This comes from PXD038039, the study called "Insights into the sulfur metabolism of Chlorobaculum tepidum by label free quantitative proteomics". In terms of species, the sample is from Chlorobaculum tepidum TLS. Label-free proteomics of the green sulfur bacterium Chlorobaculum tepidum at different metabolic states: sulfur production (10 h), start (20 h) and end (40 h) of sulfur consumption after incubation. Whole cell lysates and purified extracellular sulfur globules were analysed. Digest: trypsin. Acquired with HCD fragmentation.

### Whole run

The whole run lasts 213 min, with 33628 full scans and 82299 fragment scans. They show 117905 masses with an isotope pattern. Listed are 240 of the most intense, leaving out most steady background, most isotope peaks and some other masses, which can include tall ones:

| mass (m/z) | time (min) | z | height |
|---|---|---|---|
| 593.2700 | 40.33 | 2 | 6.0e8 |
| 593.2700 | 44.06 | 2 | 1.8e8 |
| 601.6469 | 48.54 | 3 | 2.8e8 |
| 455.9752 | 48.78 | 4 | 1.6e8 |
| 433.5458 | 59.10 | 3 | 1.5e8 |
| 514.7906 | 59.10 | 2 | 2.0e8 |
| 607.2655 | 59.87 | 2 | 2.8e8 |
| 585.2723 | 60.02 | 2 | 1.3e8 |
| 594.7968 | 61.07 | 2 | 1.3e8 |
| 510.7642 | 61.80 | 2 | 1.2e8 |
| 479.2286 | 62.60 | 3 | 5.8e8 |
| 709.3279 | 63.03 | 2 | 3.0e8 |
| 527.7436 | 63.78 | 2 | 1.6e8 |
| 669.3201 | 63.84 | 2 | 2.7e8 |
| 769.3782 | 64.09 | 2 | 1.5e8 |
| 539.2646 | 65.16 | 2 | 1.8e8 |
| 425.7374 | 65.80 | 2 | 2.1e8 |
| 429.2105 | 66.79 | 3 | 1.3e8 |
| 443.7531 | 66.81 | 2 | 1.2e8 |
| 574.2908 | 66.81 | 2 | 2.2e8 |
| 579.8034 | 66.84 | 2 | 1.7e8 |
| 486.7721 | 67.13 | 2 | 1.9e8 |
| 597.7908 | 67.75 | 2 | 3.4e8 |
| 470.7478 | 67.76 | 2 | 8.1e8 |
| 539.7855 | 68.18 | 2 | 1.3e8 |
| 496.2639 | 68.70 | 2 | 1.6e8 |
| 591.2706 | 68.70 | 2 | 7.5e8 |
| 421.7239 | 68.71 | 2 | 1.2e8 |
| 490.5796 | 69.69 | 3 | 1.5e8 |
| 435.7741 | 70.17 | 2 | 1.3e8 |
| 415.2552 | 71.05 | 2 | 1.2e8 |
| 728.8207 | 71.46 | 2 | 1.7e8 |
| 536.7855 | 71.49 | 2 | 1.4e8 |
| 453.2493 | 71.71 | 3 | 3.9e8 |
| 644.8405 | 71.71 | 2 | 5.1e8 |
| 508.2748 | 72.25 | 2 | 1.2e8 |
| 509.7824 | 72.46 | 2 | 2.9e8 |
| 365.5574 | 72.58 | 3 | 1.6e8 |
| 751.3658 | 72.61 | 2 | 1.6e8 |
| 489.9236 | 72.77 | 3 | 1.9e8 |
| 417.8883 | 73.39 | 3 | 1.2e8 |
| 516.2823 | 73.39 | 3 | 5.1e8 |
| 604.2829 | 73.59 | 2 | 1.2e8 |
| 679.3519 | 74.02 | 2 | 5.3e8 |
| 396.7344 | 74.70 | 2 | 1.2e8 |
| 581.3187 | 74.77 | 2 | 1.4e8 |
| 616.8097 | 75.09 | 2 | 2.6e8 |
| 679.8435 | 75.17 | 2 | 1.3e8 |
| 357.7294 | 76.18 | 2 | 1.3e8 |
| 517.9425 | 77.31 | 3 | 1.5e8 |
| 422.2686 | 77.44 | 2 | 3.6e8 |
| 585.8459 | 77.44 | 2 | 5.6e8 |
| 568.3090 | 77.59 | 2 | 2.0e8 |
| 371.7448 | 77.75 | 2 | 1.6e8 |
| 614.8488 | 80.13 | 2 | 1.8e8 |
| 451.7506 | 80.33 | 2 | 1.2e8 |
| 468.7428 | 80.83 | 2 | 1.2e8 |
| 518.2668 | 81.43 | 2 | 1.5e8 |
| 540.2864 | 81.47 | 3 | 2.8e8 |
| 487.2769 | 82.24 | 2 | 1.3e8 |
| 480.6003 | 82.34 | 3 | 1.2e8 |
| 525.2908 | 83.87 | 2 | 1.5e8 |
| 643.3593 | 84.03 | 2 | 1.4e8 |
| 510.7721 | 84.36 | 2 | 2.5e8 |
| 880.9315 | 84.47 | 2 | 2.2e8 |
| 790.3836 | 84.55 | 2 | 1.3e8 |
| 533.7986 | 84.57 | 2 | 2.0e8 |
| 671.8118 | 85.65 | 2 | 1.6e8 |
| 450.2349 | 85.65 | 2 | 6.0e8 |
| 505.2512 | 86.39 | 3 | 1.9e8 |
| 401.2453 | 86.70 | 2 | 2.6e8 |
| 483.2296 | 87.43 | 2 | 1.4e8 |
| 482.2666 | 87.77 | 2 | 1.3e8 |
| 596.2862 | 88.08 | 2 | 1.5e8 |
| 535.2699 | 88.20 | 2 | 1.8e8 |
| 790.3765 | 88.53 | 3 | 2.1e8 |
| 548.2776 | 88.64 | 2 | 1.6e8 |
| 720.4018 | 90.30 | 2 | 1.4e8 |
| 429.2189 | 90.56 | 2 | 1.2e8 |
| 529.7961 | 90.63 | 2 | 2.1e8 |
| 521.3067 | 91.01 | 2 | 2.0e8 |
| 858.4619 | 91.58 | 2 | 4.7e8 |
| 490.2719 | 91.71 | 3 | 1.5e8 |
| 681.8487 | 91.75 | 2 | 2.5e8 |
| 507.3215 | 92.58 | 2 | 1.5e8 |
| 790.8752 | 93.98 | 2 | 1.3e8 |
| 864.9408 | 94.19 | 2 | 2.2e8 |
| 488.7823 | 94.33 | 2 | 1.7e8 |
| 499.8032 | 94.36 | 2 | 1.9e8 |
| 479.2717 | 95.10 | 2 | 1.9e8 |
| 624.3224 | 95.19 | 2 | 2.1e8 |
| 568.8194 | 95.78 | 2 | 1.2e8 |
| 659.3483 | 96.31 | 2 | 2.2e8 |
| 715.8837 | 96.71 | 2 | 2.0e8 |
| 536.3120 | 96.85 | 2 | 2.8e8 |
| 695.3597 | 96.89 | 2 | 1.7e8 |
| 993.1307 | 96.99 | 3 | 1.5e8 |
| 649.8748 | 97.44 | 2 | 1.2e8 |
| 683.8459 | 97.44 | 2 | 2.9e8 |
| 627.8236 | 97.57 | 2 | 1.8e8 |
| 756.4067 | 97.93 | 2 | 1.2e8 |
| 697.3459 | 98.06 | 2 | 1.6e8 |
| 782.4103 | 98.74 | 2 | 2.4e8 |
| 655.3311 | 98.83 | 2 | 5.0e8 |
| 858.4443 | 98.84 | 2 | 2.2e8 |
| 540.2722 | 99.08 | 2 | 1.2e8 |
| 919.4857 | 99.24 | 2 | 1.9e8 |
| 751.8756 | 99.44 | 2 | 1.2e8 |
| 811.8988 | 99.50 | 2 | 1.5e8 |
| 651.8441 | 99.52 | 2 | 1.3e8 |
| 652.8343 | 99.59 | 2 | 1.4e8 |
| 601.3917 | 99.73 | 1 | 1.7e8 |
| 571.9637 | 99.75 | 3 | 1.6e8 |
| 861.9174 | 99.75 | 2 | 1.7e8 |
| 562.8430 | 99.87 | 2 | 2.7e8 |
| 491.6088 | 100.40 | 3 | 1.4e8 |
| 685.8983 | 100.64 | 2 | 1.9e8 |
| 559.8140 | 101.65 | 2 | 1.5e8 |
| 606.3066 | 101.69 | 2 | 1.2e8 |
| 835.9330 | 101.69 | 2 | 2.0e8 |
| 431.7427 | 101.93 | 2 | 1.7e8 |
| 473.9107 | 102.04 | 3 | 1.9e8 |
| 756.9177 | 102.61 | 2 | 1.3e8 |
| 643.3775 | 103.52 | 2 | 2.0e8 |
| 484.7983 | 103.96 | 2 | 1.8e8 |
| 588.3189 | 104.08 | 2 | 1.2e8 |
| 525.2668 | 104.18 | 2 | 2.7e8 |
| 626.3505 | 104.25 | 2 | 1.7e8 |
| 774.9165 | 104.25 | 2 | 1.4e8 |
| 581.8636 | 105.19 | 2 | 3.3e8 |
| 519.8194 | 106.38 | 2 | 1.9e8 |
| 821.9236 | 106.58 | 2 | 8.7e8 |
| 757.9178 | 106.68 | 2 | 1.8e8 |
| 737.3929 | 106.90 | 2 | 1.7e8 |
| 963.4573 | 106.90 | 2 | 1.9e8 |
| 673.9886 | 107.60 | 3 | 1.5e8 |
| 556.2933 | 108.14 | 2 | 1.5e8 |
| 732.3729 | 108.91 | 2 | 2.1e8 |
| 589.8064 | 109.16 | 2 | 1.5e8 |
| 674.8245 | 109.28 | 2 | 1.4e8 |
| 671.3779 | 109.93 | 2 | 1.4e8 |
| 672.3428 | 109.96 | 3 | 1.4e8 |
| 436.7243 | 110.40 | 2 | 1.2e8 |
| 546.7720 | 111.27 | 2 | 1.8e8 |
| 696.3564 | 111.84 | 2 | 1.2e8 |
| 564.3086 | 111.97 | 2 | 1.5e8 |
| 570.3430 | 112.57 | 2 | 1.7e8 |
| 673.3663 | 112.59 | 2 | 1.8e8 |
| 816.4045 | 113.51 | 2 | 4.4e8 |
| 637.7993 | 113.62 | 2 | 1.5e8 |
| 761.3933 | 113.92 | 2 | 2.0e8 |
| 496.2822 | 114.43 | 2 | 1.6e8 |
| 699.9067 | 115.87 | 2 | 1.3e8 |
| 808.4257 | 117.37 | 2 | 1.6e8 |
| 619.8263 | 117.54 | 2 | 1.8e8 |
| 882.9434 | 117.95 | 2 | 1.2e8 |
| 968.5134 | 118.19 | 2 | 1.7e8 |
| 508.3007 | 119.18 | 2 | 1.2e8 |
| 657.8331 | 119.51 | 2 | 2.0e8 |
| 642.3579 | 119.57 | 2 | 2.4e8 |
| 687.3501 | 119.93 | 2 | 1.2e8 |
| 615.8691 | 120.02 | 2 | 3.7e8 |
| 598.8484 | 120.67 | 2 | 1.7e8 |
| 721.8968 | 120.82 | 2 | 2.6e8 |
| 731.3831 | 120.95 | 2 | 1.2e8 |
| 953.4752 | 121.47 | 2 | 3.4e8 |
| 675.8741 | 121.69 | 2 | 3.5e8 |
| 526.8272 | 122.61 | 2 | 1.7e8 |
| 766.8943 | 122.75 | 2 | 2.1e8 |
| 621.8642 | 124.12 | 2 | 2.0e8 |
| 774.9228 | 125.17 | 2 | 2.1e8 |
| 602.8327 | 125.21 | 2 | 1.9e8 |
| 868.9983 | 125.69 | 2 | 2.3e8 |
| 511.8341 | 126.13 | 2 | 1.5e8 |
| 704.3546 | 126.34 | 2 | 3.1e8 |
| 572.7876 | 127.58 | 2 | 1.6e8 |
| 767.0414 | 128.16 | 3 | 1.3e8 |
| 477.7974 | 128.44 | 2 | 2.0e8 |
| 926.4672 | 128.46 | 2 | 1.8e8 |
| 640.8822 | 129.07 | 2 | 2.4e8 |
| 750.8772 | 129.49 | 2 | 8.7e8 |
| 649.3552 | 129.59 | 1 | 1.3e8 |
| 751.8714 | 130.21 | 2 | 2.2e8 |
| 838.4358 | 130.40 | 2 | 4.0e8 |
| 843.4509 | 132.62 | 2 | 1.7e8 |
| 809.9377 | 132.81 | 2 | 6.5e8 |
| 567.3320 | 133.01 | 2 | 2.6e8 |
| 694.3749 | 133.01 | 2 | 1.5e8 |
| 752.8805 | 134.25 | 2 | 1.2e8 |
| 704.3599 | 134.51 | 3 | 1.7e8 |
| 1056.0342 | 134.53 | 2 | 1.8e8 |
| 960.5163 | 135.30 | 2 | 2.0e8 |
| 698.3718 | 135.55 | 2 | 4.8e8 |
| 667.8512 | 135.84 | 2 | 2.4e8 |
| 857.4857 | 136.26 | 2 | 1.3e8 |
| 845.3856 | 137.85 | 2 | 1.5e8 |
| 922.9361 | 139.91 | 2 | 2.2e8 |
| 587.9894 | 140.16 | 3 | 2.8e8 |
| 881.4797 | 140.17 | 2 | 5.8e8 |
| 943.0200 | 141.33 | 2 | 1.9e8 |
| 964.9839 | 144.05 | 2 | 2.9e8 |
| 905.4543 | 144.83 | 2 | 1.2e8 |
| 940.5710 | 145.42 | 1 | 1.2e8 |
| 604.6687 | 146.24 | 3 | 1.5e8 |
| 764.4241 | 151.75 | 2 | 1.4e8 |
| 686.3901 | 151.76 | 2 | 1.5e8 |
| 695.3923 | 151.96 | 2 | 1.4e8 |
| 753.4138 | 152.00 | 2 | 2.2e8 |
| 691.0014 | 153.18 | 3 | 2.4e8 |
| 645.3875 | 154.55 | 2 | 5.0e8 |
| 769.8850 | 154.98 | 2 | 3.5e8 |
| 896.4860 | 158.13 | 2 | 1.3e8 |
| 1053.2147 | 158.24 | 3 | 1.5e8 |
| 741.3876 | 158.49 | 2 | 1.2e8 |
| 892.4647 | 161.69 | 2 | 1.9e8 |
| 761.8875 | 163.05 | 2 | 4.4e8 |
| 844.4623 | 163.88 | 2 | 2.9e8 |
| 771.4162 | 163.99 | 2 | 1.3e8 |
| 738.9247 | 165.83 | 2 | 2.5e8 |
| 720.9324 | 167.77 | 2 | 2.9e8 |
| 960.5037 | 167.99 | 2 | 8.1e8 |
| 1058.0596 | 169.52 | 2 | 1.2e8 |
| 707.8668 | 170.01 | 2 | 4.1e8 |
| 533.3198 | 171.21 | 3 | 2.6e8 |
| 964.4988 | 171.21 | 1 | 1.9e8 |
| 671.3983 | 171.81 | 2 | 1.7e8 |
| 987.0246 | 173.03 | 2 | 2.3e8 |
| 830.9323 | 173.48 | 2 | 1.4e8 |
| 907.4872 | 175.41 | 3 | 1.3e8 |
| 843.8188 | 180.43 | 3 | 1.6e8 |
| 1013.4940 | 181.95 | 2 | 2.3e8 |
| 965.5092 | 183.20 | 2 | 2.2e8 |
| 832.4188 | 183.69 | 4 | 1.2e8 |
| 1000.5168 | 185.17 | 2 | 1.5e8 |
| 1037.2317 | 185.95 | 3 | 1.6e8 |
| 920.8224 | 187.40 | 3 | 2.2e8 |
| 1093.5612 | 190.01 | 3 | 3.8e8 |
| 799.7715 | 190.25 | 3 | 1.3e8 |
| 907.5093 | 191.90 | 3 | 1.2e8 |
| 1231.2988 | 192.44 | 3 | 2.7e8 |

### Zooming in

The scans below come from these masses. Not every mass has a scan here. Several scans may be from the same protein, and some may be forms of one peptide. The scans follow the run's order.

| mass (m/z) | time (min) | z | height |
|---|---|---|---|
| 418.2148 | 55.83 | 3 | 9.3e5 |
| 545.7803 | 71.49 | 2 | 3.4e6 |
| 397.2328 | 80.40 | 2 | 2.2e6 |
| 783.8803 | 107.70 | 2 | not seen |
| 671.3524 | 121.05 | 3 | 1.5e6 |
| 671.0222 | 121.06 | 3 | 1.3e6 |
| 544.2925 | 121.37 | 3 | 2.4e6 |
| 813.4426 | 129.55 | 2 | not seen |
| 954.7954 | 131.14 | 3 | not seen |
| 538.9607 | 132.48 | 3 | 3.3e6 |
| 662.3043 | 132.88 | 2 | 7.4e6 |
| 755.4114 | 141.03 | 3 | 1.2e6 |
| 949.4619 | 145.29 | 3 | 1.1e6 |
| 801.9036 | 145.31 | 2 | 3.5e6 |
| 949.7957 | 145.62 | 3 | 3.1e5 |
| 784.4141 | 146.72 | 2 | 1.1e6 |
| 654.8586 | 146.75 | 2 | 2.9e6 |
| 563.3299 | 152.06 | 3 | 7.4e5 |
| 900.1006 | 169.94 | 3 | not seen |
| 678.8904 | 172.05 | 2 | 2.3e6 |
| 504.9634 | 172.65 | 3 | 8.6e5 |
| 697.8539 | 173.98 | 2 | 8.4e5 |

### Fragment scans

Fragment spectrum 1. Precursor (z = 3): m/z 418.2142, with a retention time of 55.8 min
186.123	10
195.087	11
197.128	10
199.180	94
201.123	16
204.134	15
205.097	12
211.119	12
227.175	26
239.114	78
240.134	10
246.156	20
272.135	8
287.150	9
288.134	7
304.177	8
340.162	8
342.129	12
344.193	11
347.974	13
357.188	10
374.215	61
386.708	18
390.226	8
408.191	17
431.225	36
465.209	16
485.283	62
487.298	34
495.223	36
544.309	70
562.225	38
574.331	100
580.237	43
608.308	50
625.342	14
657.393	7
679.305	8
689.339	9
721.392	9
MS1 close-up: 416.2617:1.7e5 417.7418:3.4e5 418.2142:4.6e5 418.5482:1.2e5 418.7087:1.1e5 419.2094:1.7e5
Fragment matches: y2 +AR at 246.156, y3 +Q at 374.215, y4 +L at 487.298, y5 +S at 574.331, b2 +HT at 239.114, b4 +PE at 465.209, b5 +D at 580.237, b6 +V at 679.305, y3-17 at 357.188, b5-18 at 562.225, a2 at 211.119, SL internal at 201.123, PED internal at 342.129
Peptide: HTPEDVSLQAR
Estimated confidence: 99%
Probably mixed in: IIISGM(ox)GK, charge 2, m/z 417.74; its peaks: y2 at 204.134, b2 at 227.175, y4 at 408.191, y5 at 495.223, y6 at 608.308, y7 at 721.392

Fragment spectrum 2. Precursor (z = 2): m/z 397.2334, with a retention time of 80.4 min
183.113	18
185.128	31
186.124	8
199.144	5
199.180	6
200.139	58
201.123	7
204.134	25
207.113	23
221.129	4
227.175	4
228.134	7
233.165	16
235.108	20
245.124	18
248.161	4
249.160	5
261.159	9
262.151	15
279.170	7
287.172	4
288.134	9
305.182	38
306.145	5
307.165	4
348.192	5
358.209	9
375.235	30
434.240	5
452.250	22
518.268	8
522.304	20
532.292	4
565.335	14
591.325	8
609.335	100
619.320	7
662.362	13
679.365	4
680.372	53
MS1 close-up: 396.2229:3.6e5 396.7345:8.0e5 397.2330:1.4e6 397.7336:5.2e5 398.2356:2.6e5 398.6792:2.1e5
Fragment matches: y2 +SR at 262.151, y3 +I at 375.235, y4 +F at 522.304, y5 +S at 609.335, y6 +A at 680.372, b2 +LA at 185.128, y2-17 at 245.124, y3-17 at 358.209, y5-18 at 591.325, y6-18 at 662.362, IS-18 internal at 183.113, IS internal at 201.123, SF-28 internal at 207.113, FI-28 internal at 233.165, SF internal at 235.108, FI internal at 261.159, ASF-18 internal at 288.134, ASF internal at 306.145, SFI internal at 348.192
Peptide: LASFISR
Estimated confidence: 99%

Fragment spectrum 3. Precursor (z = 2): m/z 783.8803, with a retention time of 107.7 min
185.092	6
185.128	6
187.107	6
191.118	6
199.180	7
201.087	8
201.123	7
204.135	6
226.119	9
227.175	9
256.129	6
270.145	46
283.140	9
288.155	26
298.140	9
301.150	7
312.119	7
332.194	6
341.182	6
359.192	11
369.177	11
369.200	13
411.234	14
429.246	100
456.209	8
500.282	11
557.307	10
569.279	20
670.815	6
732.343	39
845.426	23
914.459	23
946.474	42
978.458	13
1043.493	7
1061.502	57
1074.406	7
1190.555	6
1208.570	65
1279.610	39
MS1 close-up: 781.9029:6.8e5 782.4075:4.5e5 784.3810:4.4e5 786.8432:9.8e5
Fragment matches: y3 +GHR at 369.200, y5 +AE at 569.279, y6 +Y at 732.343, y7 +L at 845.426, y8 +T at 946.474, y9 +D at 1061.502, y10 +F at 1208.570, y11 +A at 1279.610, b3 +SSL at 288.155, b4 +A at 359.192, y9-18 at 1043.493, y10-18 at 1190.555, b3-18 at 270.145, b4-18 at 341.182, LA internal at 185.128, AE internal at 201.087, SL internal at 201.123, LAF internal at 332.194
Peptide: SSLAFDTLYAEGHR
Estimated confidence: 99%

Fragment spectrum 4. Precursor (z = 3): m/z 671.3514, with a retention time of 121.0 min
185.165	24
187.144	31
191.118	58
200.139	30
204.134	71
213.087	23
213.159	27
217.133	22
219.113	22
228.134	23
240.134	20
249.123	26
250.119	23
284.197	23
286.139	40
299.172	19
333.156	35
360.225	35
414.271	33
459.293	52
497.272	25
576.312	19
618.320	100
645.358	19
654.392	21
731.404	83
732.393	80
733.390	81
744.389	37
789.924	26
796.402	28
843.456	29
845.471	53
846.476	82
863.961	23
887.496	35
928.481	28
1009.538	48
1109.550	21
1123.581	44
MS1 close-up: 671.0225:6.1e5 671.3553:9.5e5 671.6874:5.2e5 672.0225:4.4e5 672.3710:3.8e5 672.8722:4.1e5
Fragment matches: y2 +GK at 204.134, y4 +PI at 414.271, y7 +DQS at 744.389, y8 +V at 843.456, y10 +EH at 1109.550, y13(2+) +EKV at 733.390, y14(2+) +I at 789.924, b3 +GVE at 286.139
Peptide: GVEFIEKVEHVDQSPIGK picked at isotope +1
Estimated confidence: 90%

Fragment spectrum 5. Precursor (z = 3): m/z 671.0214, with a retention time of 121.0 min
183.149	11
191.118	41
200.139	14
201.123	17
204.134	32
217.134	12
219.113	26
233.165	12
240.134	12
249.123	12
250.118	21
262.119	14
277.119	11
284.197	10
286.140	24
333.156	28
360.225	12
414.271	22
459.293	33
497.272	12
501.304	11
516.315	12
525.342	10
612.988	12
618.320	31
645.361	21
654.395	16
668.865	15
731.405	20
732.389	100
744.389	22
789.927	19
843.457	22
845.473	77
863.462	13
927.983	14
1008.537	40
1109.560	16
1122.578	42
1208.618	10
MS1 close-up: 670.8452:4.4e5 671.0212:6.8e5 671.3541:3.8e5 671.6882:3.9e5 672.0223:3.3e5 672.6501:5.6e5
Fragment matches: y2 +GK at 204.134, y4 +PI at 414.271, y5 +S at 501.304, y7 +DQ at 744.389, y8 +V at 843.457, y10 +EH at 1109.560, y11 +V at 1208.618, y12(2+) +K at 668.865, y14(2+) +IE at 789.927, y15(2+) +F at 863.462, y16(2+) +E at 927.983, b3 +GVE at 286.140
Peptide: GVEFIEKVEHVDQSPIGK
Estimated confidence: 99%

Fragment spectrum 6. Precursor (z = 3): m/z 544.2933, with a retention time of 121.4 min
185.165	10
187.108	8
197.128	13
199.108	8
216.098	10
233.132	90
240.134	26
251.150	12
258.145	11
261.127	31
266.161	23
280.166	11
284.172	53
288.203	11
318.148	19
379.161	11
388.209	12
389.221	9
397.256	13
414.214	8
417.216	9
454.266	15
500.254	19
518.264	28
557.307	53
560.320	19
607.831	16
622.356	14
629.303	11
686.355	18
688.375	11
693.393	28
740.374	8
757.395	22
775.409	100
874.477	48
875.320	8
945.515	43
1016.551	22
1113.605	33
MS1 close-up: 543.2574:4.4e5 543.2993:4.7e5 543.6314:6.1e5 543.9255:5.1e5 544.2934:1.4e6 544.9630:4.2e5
Fragment matches: y2 +HK at 284.172, y3 +L at 397.256, y4 +Y at 560.320, y5 +Q at 688.375, y6 +S at 775.409, y6(2+) at 388.209, y7 +V at 874.477, y8 +A at 945.515, y9 +A at 1016.551, y10 +P at 1113.605, y10(2+) at 557.307, y11(2+) +T at 607.831, b2 +M(ox)L at 261.127, b3 +G at 318.148, b4 +V at 417.216, b5 +T at 518.264, b7 +PA at 686.355, b8 +A at 757.395, y2-18 at 266.161, b2-64 at 197.128, b5-64 at 454.266, b5-18 at 500.254, b7-64 at 622.356, b8-64 at 693.393, a2 at 233.132, a4 at 389.221, VS internal at 187.108, TP internal at 199.108, SQ internal at 216.098, PAA internal at 240.134, LH internal at 251.150, GVT internal at 258.145, SQY internal at 379.161, YLH internal at 414.214
Peptide: M(ox)LGVTPAAVSQYLHK
Estimated confidence: 99%

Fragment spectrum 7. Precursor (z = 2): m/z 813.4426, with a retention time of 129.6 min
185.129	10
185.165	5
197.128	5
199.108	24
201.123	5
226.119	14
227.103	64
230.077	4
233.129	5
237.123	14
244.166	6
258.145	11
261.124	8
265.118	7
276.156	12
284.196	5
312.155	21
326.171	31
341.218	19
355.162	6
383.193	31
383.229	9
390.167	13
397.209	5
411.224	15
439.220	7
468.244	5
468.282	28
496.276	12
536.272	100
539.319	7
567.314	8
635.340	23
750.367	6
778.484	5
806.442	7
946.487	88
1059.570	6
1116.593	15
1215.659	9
Fragment matches: y2 +EK at 276.156, y3 +Y at 439.220, y4 +P at 536.272, y5 +V at 635.340, y6 +D at 750.367, y8 +PV at 946.487, y9 +I at 1059.570, y10 +G at 1116.593, y11 +V at 1215.659, b2 +IA at 185.129, b4 +PE at 411.224, b6 +VG at 567.314, y2-18 at 258.145, a4 at 383.229, a6 at 539.319, PV internal at 197.128, PE-28 internal at 199.108, PE internal at 227.103, PY-28 internal at 233.129, PY internal at 261.124, PVD internal at 312.155, PEV internal at 326.171, PEVG internal at 383.193, PYE internal at 390.167, APEV internal at 397.209, PEVGI internal at 496.276
Peptide: IAPEVGIPVDVPYEK
Estimated confidence: 99%

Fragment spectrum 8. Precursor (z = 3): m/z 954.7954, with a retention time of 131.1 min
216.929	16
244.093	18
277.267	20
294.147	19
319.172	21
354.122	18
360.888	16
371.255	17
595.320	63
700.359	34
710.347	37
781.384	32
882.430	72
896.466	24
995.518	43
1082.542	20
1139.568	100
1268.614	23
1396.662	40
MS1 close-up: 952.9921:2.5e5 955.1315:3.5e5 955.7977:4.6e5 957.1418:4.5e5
Fragment matches: y3 +SGR at 319.172, y5 +YL at 595.320, y6 +D at 710.347, y7 +A at 781.384, y8 +T at 882.430, y9 +L at 995.518, y10 +S at 1082.542, y11 +G at 1139.568, y12 +E at 1268.614, y14 +GA at 1396.662, b9 at 896.466, GGE internal at 244.093
Peptide: LGGEVVFHGPPSAM(ox)AGAEGSLTADYLSGR
Estimated confidence: 90%

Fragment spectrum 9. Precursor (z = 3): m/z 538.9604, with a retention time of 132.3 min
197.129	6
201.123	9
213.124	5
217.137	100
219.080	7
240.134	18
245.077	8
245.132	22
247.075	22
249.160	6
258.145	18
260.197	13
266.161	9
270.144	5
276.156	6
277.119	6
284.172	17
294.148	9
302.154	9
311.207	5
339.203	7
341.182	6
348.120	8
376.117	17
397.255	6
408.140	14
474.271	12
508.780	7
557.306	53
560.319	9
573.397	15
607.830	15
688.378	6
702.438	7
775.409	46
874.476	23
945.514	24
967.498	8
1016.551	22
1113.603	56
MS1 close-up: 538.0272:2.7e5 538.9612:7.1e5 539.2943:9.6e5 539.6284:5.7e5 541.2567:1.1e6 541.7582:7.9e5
Relative to scan 6, the neutral mass is about 16.00 Da lighter. The peaks in common include that scan's y5, y6, y7, y8, y9, y10, y10(2+) and y11(2+). Shifted by that mass: that scan's b2 to 245.132, b3 to 302.154.
Fragment matches: y2 +HK at 284.172, y3 +L at 397.255, y4 +Y at 560.319, y5 +Q at 688.378, y6 +S at 775.409, y7 +V at 874.476, y8 +A at 945.514, y9 +A at 1016.551, y9(2+) at 508.780, y10 +P at 1113.603, y10(2+) at 557.306, y11(2+) +T at 607.830, b2 +ML at 245.132, b3 +G at 302.154, y2-18 at 266.161, a2 at 217.137, VT internal at 201.123, PAA internal at 240.134, GVT internal at 258.145, TPA internal at 270.144, PAAV internal at 339.203, TPAA internal at 341.182
Peptide: MLGVTPAAVSQYLHK
Estimated confidence: 99%

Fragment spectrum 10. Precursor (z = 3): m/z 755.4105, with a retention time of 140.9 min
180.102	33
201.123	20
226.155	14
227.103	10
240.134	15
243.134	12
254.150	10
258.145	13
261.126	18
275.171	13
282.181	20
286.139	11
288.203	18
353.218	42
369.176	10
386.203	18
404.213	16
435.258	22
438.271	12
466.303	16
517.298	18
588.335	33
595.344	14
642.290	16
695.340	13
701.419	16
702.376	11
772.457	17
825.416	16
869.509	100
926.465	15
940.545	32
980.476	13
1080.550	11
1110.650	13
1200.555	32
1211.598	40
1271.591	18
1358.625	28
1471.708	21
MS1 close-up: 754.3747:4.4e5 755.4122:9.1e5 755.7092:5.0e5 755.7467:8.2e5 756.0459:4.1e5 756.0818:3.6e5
Fragment matches: y2 +QK at 275.171, y3 +E at 404.213, y4 +I at 517.298, y5 +A at 588.335, y6 +I at 701.419, y7 +A at 772.457, y8 +P at 869.509, y8(2+) at 435.258, y9 +A at 940.545, y11 +GI at 1110.650, b7 at 825.416, b8 +T at 926.465, b11 +VEG at 1211.598, y2-17 at 258.145, y3-18 at 386.203, TV internal at 201.123, PK internal at 226.155, PE internal at 227.103, APA internal at 240.134, EI internal at 243.134, IAP internal at 282.181, VEG internal at 286.139, IAPA internal at 353.218, PAIAI internal at 466.303, PAIAIE internal at 595.344
Peptide: MPKPEIETVEGIAPAIAIEQK
Estimated confidence: 99%
Probably mixed in: IM(ox)LGTYVLSAGYYDTYYKK, charge 3, m/z 755.71; its peaks: b2 at 261.126, y3 at 438.271, b6 at 695.340, y7 at 980.476, y9 at 1200.555, y10 at 1271.591, y11 at 1358.625, y12 at 1471.708

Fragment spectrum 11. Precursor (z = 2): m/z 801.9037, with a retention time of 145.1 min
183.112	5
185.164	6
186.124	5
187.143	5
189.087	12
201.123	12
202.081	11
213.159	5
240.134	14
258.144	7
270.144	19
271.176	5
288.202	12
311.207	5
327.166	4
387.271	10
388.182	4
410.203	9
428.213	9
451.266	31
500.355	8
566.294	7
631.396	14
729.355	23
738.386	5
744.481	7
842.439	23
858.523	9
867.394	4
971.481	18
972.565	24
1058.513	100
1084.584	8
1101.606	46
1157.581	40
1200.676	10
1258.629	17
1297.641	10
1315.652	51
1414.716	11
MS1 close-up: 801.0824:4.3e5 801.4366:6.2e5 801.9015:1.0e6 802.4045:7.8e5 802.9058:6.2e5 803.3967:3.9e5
Fragment matches: y2 +LR at 288.202, y3 +Y at 451.266, y4 +D at 566.294, y5 +Y at 729.355, y6 +I at 842.439, y7 +E at 971.481, y8 +S at 1058.513, y9 +V at 1157.581, y10 +T at 1258.629, y11 +G at 1315.652, y12 +V at 1414.716, b2 +ST at 189.087, y2-17 at 271.176, y11-18 at 1297.641, b3-18 at 270.144, b4-18 at 327.166, b5-18 at 428.213, TVG-18 internal at 240.134, TVG internal at 258.144
Peptide: STVGTVSEIYDYLR
Estimated confidence: 99%
Probably mixed in: LSSNVENNLMLVIR, charge 2, m/z 801.44; its peaks: b2 at 201.123, y3 at 387.271, y4 at 500.355, y5 at 631.396, y6 at 744.481, y7 at 858.523, y8 at 972.565, y9 at 1101.606, y10 at 1200.676

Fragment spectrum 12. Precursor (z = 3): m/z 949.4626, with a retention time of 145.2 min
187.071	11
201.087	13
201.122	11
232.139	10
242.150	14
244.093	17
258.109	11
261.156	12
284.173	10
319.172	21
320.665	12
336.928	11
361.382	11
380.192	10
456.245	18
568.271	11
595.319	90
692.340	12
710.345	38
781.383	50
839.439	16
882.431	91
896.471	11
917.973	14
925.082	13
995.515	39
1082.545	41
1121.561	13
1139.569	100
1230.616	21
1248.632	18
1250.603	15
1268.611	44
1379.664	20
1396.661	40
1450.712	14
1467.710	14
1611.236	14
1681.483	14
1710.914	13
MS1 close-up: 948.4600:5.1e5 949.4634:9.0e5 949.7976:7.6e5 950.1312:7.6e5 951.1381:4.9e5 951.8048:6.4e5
Relative to scan 8, this peptide measures about 16.00 Da lighter. The peaks in common include that scan's y6, y7, y8, y9, y10, y11, y12 and y14.
Fragment matches: y2 +GR at 232.139, y3 +S at 319.172, y5 +YL at 595.319, y6 +D at 710.345, y7 +A at 781.383, y8 +T at 882.431, y9 +L at 995.515, y10 +S at 1082.545, y11 +G at 1139.569, y12 +E at 1268.611, y14 +GA at 1396.661, y15 +A at 1467.710, b5 at 456.245, b8 +VFH at 839.439, b13 at 1248.632, b14 +M at 1379.664, b15 +A at 1450.712, y6-18 at 692.340, y11-18 at 1121.561, y12-18 at 1250.603, b13-18 at 1230.616, GE internal at 187.071, AE internal at 201.087, SL internal at 201.122, GGE internal at 244.093, GAE internal at 258.109
Peptide: LGGEVVFHGPPSAMAGAEGSLTADYLSGR
Estimated confidence: 99%

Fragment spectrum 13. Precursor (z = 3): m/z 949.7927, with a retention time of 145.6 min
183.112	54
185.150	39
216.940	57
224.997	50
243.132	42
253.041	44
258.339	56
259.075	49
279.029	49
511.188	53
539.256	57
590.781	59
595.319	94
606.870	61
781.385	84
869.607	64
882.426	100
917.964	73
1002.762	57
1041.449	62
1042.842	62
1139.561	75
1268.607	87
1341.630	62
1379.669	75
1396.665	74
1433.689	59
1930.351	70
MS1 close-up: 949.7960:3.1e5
Fragment matches: y5 at 595.319, y7 +AD at 781.385, y8 +T at 882.426, y11 +GSL at 1139.561, y12 +E at 1268.607, y14 +GA at 1396.665, b14 at 1379.669
Peptide: LGGEVVFHGPPSAMAGAEGSLTADYLSGR picked at isotope +1
Estimated confidence: 90%

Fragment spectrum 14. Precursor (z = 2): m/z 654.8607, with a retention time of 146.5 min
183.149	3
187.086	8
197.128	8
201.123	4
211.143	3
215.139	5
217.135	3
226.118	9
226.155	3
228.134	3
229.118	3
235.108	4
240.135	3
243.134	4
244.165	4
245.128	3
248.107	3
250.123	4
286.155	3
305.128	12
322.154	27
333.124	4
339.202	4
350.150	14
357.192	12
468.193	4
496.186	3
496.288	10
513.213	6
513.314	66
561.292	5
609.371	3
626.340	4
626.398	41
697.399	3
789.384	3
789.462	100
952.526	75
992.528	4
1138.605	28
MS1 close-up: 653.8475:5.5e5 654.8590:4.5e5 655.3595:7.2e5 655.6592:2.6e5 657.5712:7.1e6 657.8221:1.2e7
Fragment matches: y4 at 513.314, y5 +L at 626.398, y6 +Y at 789.462, y7 +Y at 952.526, y8 +W at 1138.605, b3 +AVW at 357.192, y4-17 at 496.288, y5-17 at 609.371, y8-17(2+) at 561.292, LP-28 internal at 183.149, LP internal at 211.143, PQ internal at 226.118, VW internal at 286.155, WY-28 internal at 322.154, LPQ internal at 339.202, WY internal at 350.150, WYY internal at 513.213
Peptide: AVWYYLPQIR
Estimated confidence: 99%

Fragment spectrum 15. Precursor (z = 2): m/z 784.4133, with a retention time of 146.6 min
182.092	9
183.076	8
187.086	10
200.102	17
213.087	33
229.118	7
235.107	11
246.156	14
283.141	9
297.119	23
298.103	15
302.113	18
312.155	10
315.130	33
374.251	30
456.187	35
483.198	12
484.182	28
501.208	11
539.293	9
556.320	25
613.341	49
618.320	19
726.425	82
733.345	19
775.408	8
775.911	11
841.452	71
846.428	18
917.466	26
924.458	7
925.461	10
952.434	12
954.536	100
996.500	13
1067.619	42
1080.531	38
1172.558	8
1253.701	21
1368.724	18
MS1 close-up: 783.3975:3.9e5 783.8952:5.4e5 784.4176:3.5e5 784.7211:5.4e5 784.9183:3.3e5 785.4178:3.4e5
Fragment matches: y6 at 556.320, y7 +G at 613.341, y8 +L at 726.425, y9 +D at 841.452, y10 +I at 954.536, y11 +I at 1067.619, y12 +W at 1253.701, y13 +D at 1368.724, b2 +QA at 200.102, b3 +D at 315.130, b4 +W at 501.208, y6-17 at 539.293, b2-18 at 182.092, b2-17 at 183.076, b3-18 at 297.119, b3-17 at 298.103, b4-18 at 483.198, b4-17 at 484.182, parent-18(2+) at 775.408, ID internal at 229.118, GPGA internal at 283.141, DW internal at 302.113, parent-18(2+) iso1 at 775.911
Peptide: QADWIIDLGPGAGVR
Estimated confidence: 99%

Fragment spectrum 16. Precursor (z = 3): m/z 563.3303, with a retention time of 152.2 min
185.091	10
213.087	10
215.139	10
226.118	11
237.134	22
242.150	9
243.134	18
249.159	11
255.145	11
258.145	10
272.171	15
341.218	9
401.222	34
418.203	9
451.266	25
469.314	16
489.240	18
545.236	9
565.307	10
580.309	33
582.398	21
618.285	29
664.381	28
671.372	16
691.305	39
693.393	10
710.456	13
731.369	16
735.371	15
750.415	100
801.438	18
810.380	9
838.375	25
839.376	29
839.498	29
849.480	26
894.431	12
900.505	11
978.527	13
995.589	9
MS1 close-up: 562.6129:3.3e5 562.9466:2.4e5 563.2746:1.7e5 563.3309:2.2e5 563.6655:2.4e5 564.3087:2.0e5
Fragment matches: y3 +YIR at 451.266, y4 +E at 580.309, y5 +L at 693.393, y6 +G at 750.415, y7 +V at 849.480, y8 +E at 978.527, b4 at 469.314, b5 +L at 582.398, b6 +Q at 710.456, b7 +E at 839.498, b9 +VG at 995.589, LQV internal at 341.218
Peptide: KLQVLQEVGLEYIR
Estimated confidence: 99%

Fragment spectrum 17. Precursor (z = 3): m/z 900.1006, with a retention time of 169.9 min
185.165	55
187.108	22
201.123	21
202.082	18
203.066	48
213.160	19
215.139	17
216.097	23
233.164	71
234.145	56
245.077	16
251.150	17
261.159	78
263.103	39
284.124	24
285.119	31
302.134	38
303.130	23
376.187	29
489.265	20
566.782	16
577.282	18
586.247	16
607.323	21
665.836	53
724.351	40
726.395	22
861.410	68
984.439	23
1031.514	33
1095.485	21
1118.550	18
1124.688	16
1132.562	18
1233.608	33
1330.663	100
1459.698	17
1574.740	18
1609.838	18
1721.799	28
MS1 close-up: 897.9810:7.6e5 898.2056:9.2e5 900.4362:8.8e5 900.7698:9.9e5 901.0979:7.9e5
Fragment matches: y2 +SK at 234.145, y5 +DDI at 577.282, y6 +F at 724.351, y7 +H at 861.410, y9 +GL at 1031.514, y10 +T at 1132.562, y10(2+) at 566.782, y11 +T at 1233.608, y12 +P at 1330.663, y12(2+) at 665.836, y13 +E at 1459.698, y14 +D at 1574.740, y15 +F at 1721.799, b2 +SD at 203.066, b3 +V at 302.134, b3-18 at 284.124, b6-18 at 586.247, VS internal at 187.108, IS internal at 201.123, SN internal at 202.082, TL internal at 215.139, NT internal at 216.097, LF-28 internal at 233.164, DE internal at 245.077, LH internal at 251.150, LF internal at 261.159, FD internal at 263.103, SNT-18 internal at 285.119, SNT internal at 303.130, IFD internal at 376.187, PTTGLH internal at 607.323
Peptide: SDVSNTLFIFDEPTTGLHFDDISK
Estimated confidence: 99%

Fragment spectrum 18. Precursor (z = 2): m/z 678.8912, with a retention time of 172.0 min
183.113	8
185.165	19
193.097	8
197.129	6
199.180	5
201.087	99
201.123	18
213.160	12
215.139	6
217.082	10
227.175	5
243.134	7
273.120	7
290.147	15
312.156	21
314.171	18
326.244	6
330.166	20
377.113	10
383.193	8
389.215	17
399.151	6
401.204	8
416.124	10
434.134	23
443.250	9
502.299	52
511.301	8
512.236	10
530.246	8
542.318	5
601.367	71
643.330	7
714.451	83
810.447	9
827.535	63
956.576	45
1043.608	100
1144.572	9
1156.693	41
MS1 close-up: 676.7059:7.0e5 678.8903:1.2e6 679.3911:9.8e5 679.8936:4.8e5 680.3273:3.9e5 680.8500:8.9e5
Fragment matches: y2 +DR at 290.147, y3 +V at 389.215, y4 +L at 502.299, y5 +V at 601.367, y6 +L at 714.451, y7 +L at 827.535, y8 +E at 956.576, y9 +S at 1043.608, y10 +L at 1156.693, b2 +AE at 201.087, b3 +L at 314.171, b4 +S at 401.204, b5 +E at 530.246, b6 +L at 643.330, y2-17 at 273.120, b4-18 at 383.193, b5-18 at 512.236, LS-18 internal at 183.113, LV-28 internal at 185.165, LL-28 internal at 199.180, LS internal at 201.123, LV internal at 213.160, EL-28 internal at 215.139, SE internal at 217.082, LL internal at 227.175, EL internal at 243.134, ELS-18 internal at 312.156, LLV internal at 326.244, ELS internal at 330.166, LSEL internal at 443.250
Peptide: AELSELLVLVDR
Estimated confidence: 99%

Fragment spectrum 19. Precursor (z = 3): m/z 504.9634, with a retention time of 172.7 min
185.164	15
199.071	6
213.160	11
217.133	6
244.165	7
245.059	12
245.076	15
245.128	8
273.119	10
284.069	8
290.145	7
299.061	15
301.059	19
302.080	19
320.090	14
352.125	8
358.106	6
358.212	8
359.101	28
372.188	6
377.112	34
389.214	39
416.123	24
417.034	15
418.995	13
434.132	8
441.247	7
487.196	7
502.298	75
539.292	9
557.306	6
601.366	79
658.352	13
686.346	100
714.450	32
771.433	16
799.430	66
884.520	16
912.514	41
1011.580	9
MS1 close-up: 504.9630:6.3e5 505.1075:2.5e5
Against scan 18, this peptide measures about 156.10 Da heavier. Recurring here: that scan's y2, y3, y4, y5 and y6. Moved by the same mass: that scan's b4 to 557.306 (b5 here), b5 to 686.346 (b6 here), b6 to 799.430 (b7 here).
Fragment matches: y2 +DR at 290.145, y3 +V at 389.214, y4 +L at 502.298, y5 +V at 601.366, y6 +L at 714.450, b5 at 557.306, b6 +E at 686.346, b7 +L at 799.430, b8 +L at 912.514, b9 +V at 1011.580, y2-17 at 273.119, y3-17 at 372.188, b5-18 at 539.292, a6 at 658.352, a7 at 771.433, a8 at 884.520, LV-28 internal at 185.164, LV internal at 213.160
Peptide: RAELSELLVLVDR
Estimated confidence: 99%

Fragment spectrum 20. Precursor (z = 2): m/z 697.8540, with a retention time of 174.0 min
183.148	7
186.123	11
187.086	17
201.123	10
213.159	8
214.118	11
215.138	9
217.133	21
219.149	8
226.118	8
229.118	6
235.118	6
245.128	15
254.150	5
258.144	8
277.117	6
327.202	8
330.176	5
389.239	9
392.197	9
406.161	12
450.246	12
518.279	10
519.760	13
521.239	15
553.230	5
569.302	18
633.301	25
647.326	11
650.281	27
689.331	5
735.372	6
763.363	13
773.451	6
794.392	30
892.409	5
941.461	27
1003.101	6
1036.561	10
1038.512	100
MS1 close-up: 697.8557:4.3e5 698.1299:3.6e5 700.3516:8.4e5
Fragment matches: y3 +IEK at 389.239, y4 +E at 518.279, y5 +E at 647.326, y6 +F at 794.392, y7 +F at 941.461, y8 +P at 1038.512, y8(2+) at 519.760, y2-18 at 258.144, parent-17(2+) at 689.331, PFF internal at 392.197, FEE internal at 406.161, PFFE internal at 521.239, FFEE internal at 553.230, PFFEE internal at 650.281, PFFEEI internal at 763.363
Peptide: GLWPFFEEIEK
Estimated confidence: 99%

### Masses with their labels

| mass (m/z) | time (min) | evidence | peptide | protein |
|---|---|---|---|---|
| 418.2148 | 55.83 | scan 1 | HTPEDVSLQAR | uvrA2 |
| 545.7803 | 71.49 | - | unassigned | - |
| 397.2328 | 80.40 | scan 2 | LASFISR | uvrA2 |
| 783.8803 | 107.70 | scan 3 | SSLAFDTLYAEGHR | uvrA2 |
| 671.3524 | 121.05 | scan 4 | GVEFIEKVEHVDQSPIGK picked at isotope +1 | uvrA2 |
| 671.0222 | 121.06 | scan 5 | GVEFIEKVEHVDQSPIGK | uvrA2 |
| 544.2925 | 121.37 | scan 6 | M(ox)LGVTPAAVSQYLHK | HTH cro/C1-type domain-containing protein (Q8KC65) |
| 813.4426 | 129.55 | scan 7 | IAPEVGIPVDVPYEK | uvrA2 |
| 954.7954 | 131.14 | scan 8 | LGGEVVFHGPPSAM(ox)AGAEGSLTADYLSGR | uvrA2 |
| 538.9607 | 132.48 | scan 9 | MLGVTPAAVSQYLHK | HTH cro/C1-type domain-containing protein (Q8KC65) |
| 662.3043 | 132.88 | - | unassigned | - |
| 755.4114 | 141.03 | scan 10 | MPKPEIETVEGIAPAIAIEQK | uvrA2 |
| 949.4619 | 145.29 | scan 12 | LGGEVVFHGPPSAMAGAEGSLTADYLSGR | uvrA2 |
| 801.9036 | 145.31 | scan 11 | STVGTVSEIYDYLR | uvrA2 |
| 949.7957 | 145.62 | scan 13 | LGGEVVFHGPPSAMAGAEGSLTADYLSGR picked at isotope +1 | uvrA2 |
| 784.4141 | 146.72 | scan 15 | QADWIIDLGPGAGVR | uvrA2 |
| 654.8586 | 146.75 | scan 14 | AVWYYLPQIR | HTH cro/C1-type domain-containing protein (Q8KC65) |
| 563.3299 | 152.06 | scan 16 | KLQVLQEVGLEYIR | uvrA2 |
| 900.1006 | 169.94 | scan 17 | SDVSNTLFIFDEPTTGLHFDDISK | uvrA2 |
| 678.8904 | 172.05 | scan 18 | AELSELLVLVDR | uvrA2 |
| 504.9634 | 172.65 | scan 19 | RAELSELLVLVDR | uvrA2 |
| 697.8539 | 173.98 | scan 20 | GLWPFFEEIEK | uvrA2 |

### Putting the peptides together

- Scans 1, 2, 3, 4, 5, 7, 8, 10, 11, 12, 13, 15, 16, 17, 18, 19 and 20: 14 peptides of UvrABC system protein A (uvrA2, Q8KF05). These scans cover residues 34-47, 64-84, 92-105, 126-136, 201-213, 329-343, 363-373, 555-583, 665-682, 796-809, 827-857 and 884-898 of its 927 residues.
- Scans 6, 9 and 14: 2 peptides of HTH cro/C1-type domain-containing protein (CT1561, Q8KC65). These scans cover residues 8-17 and 37-51 of its 112 residues.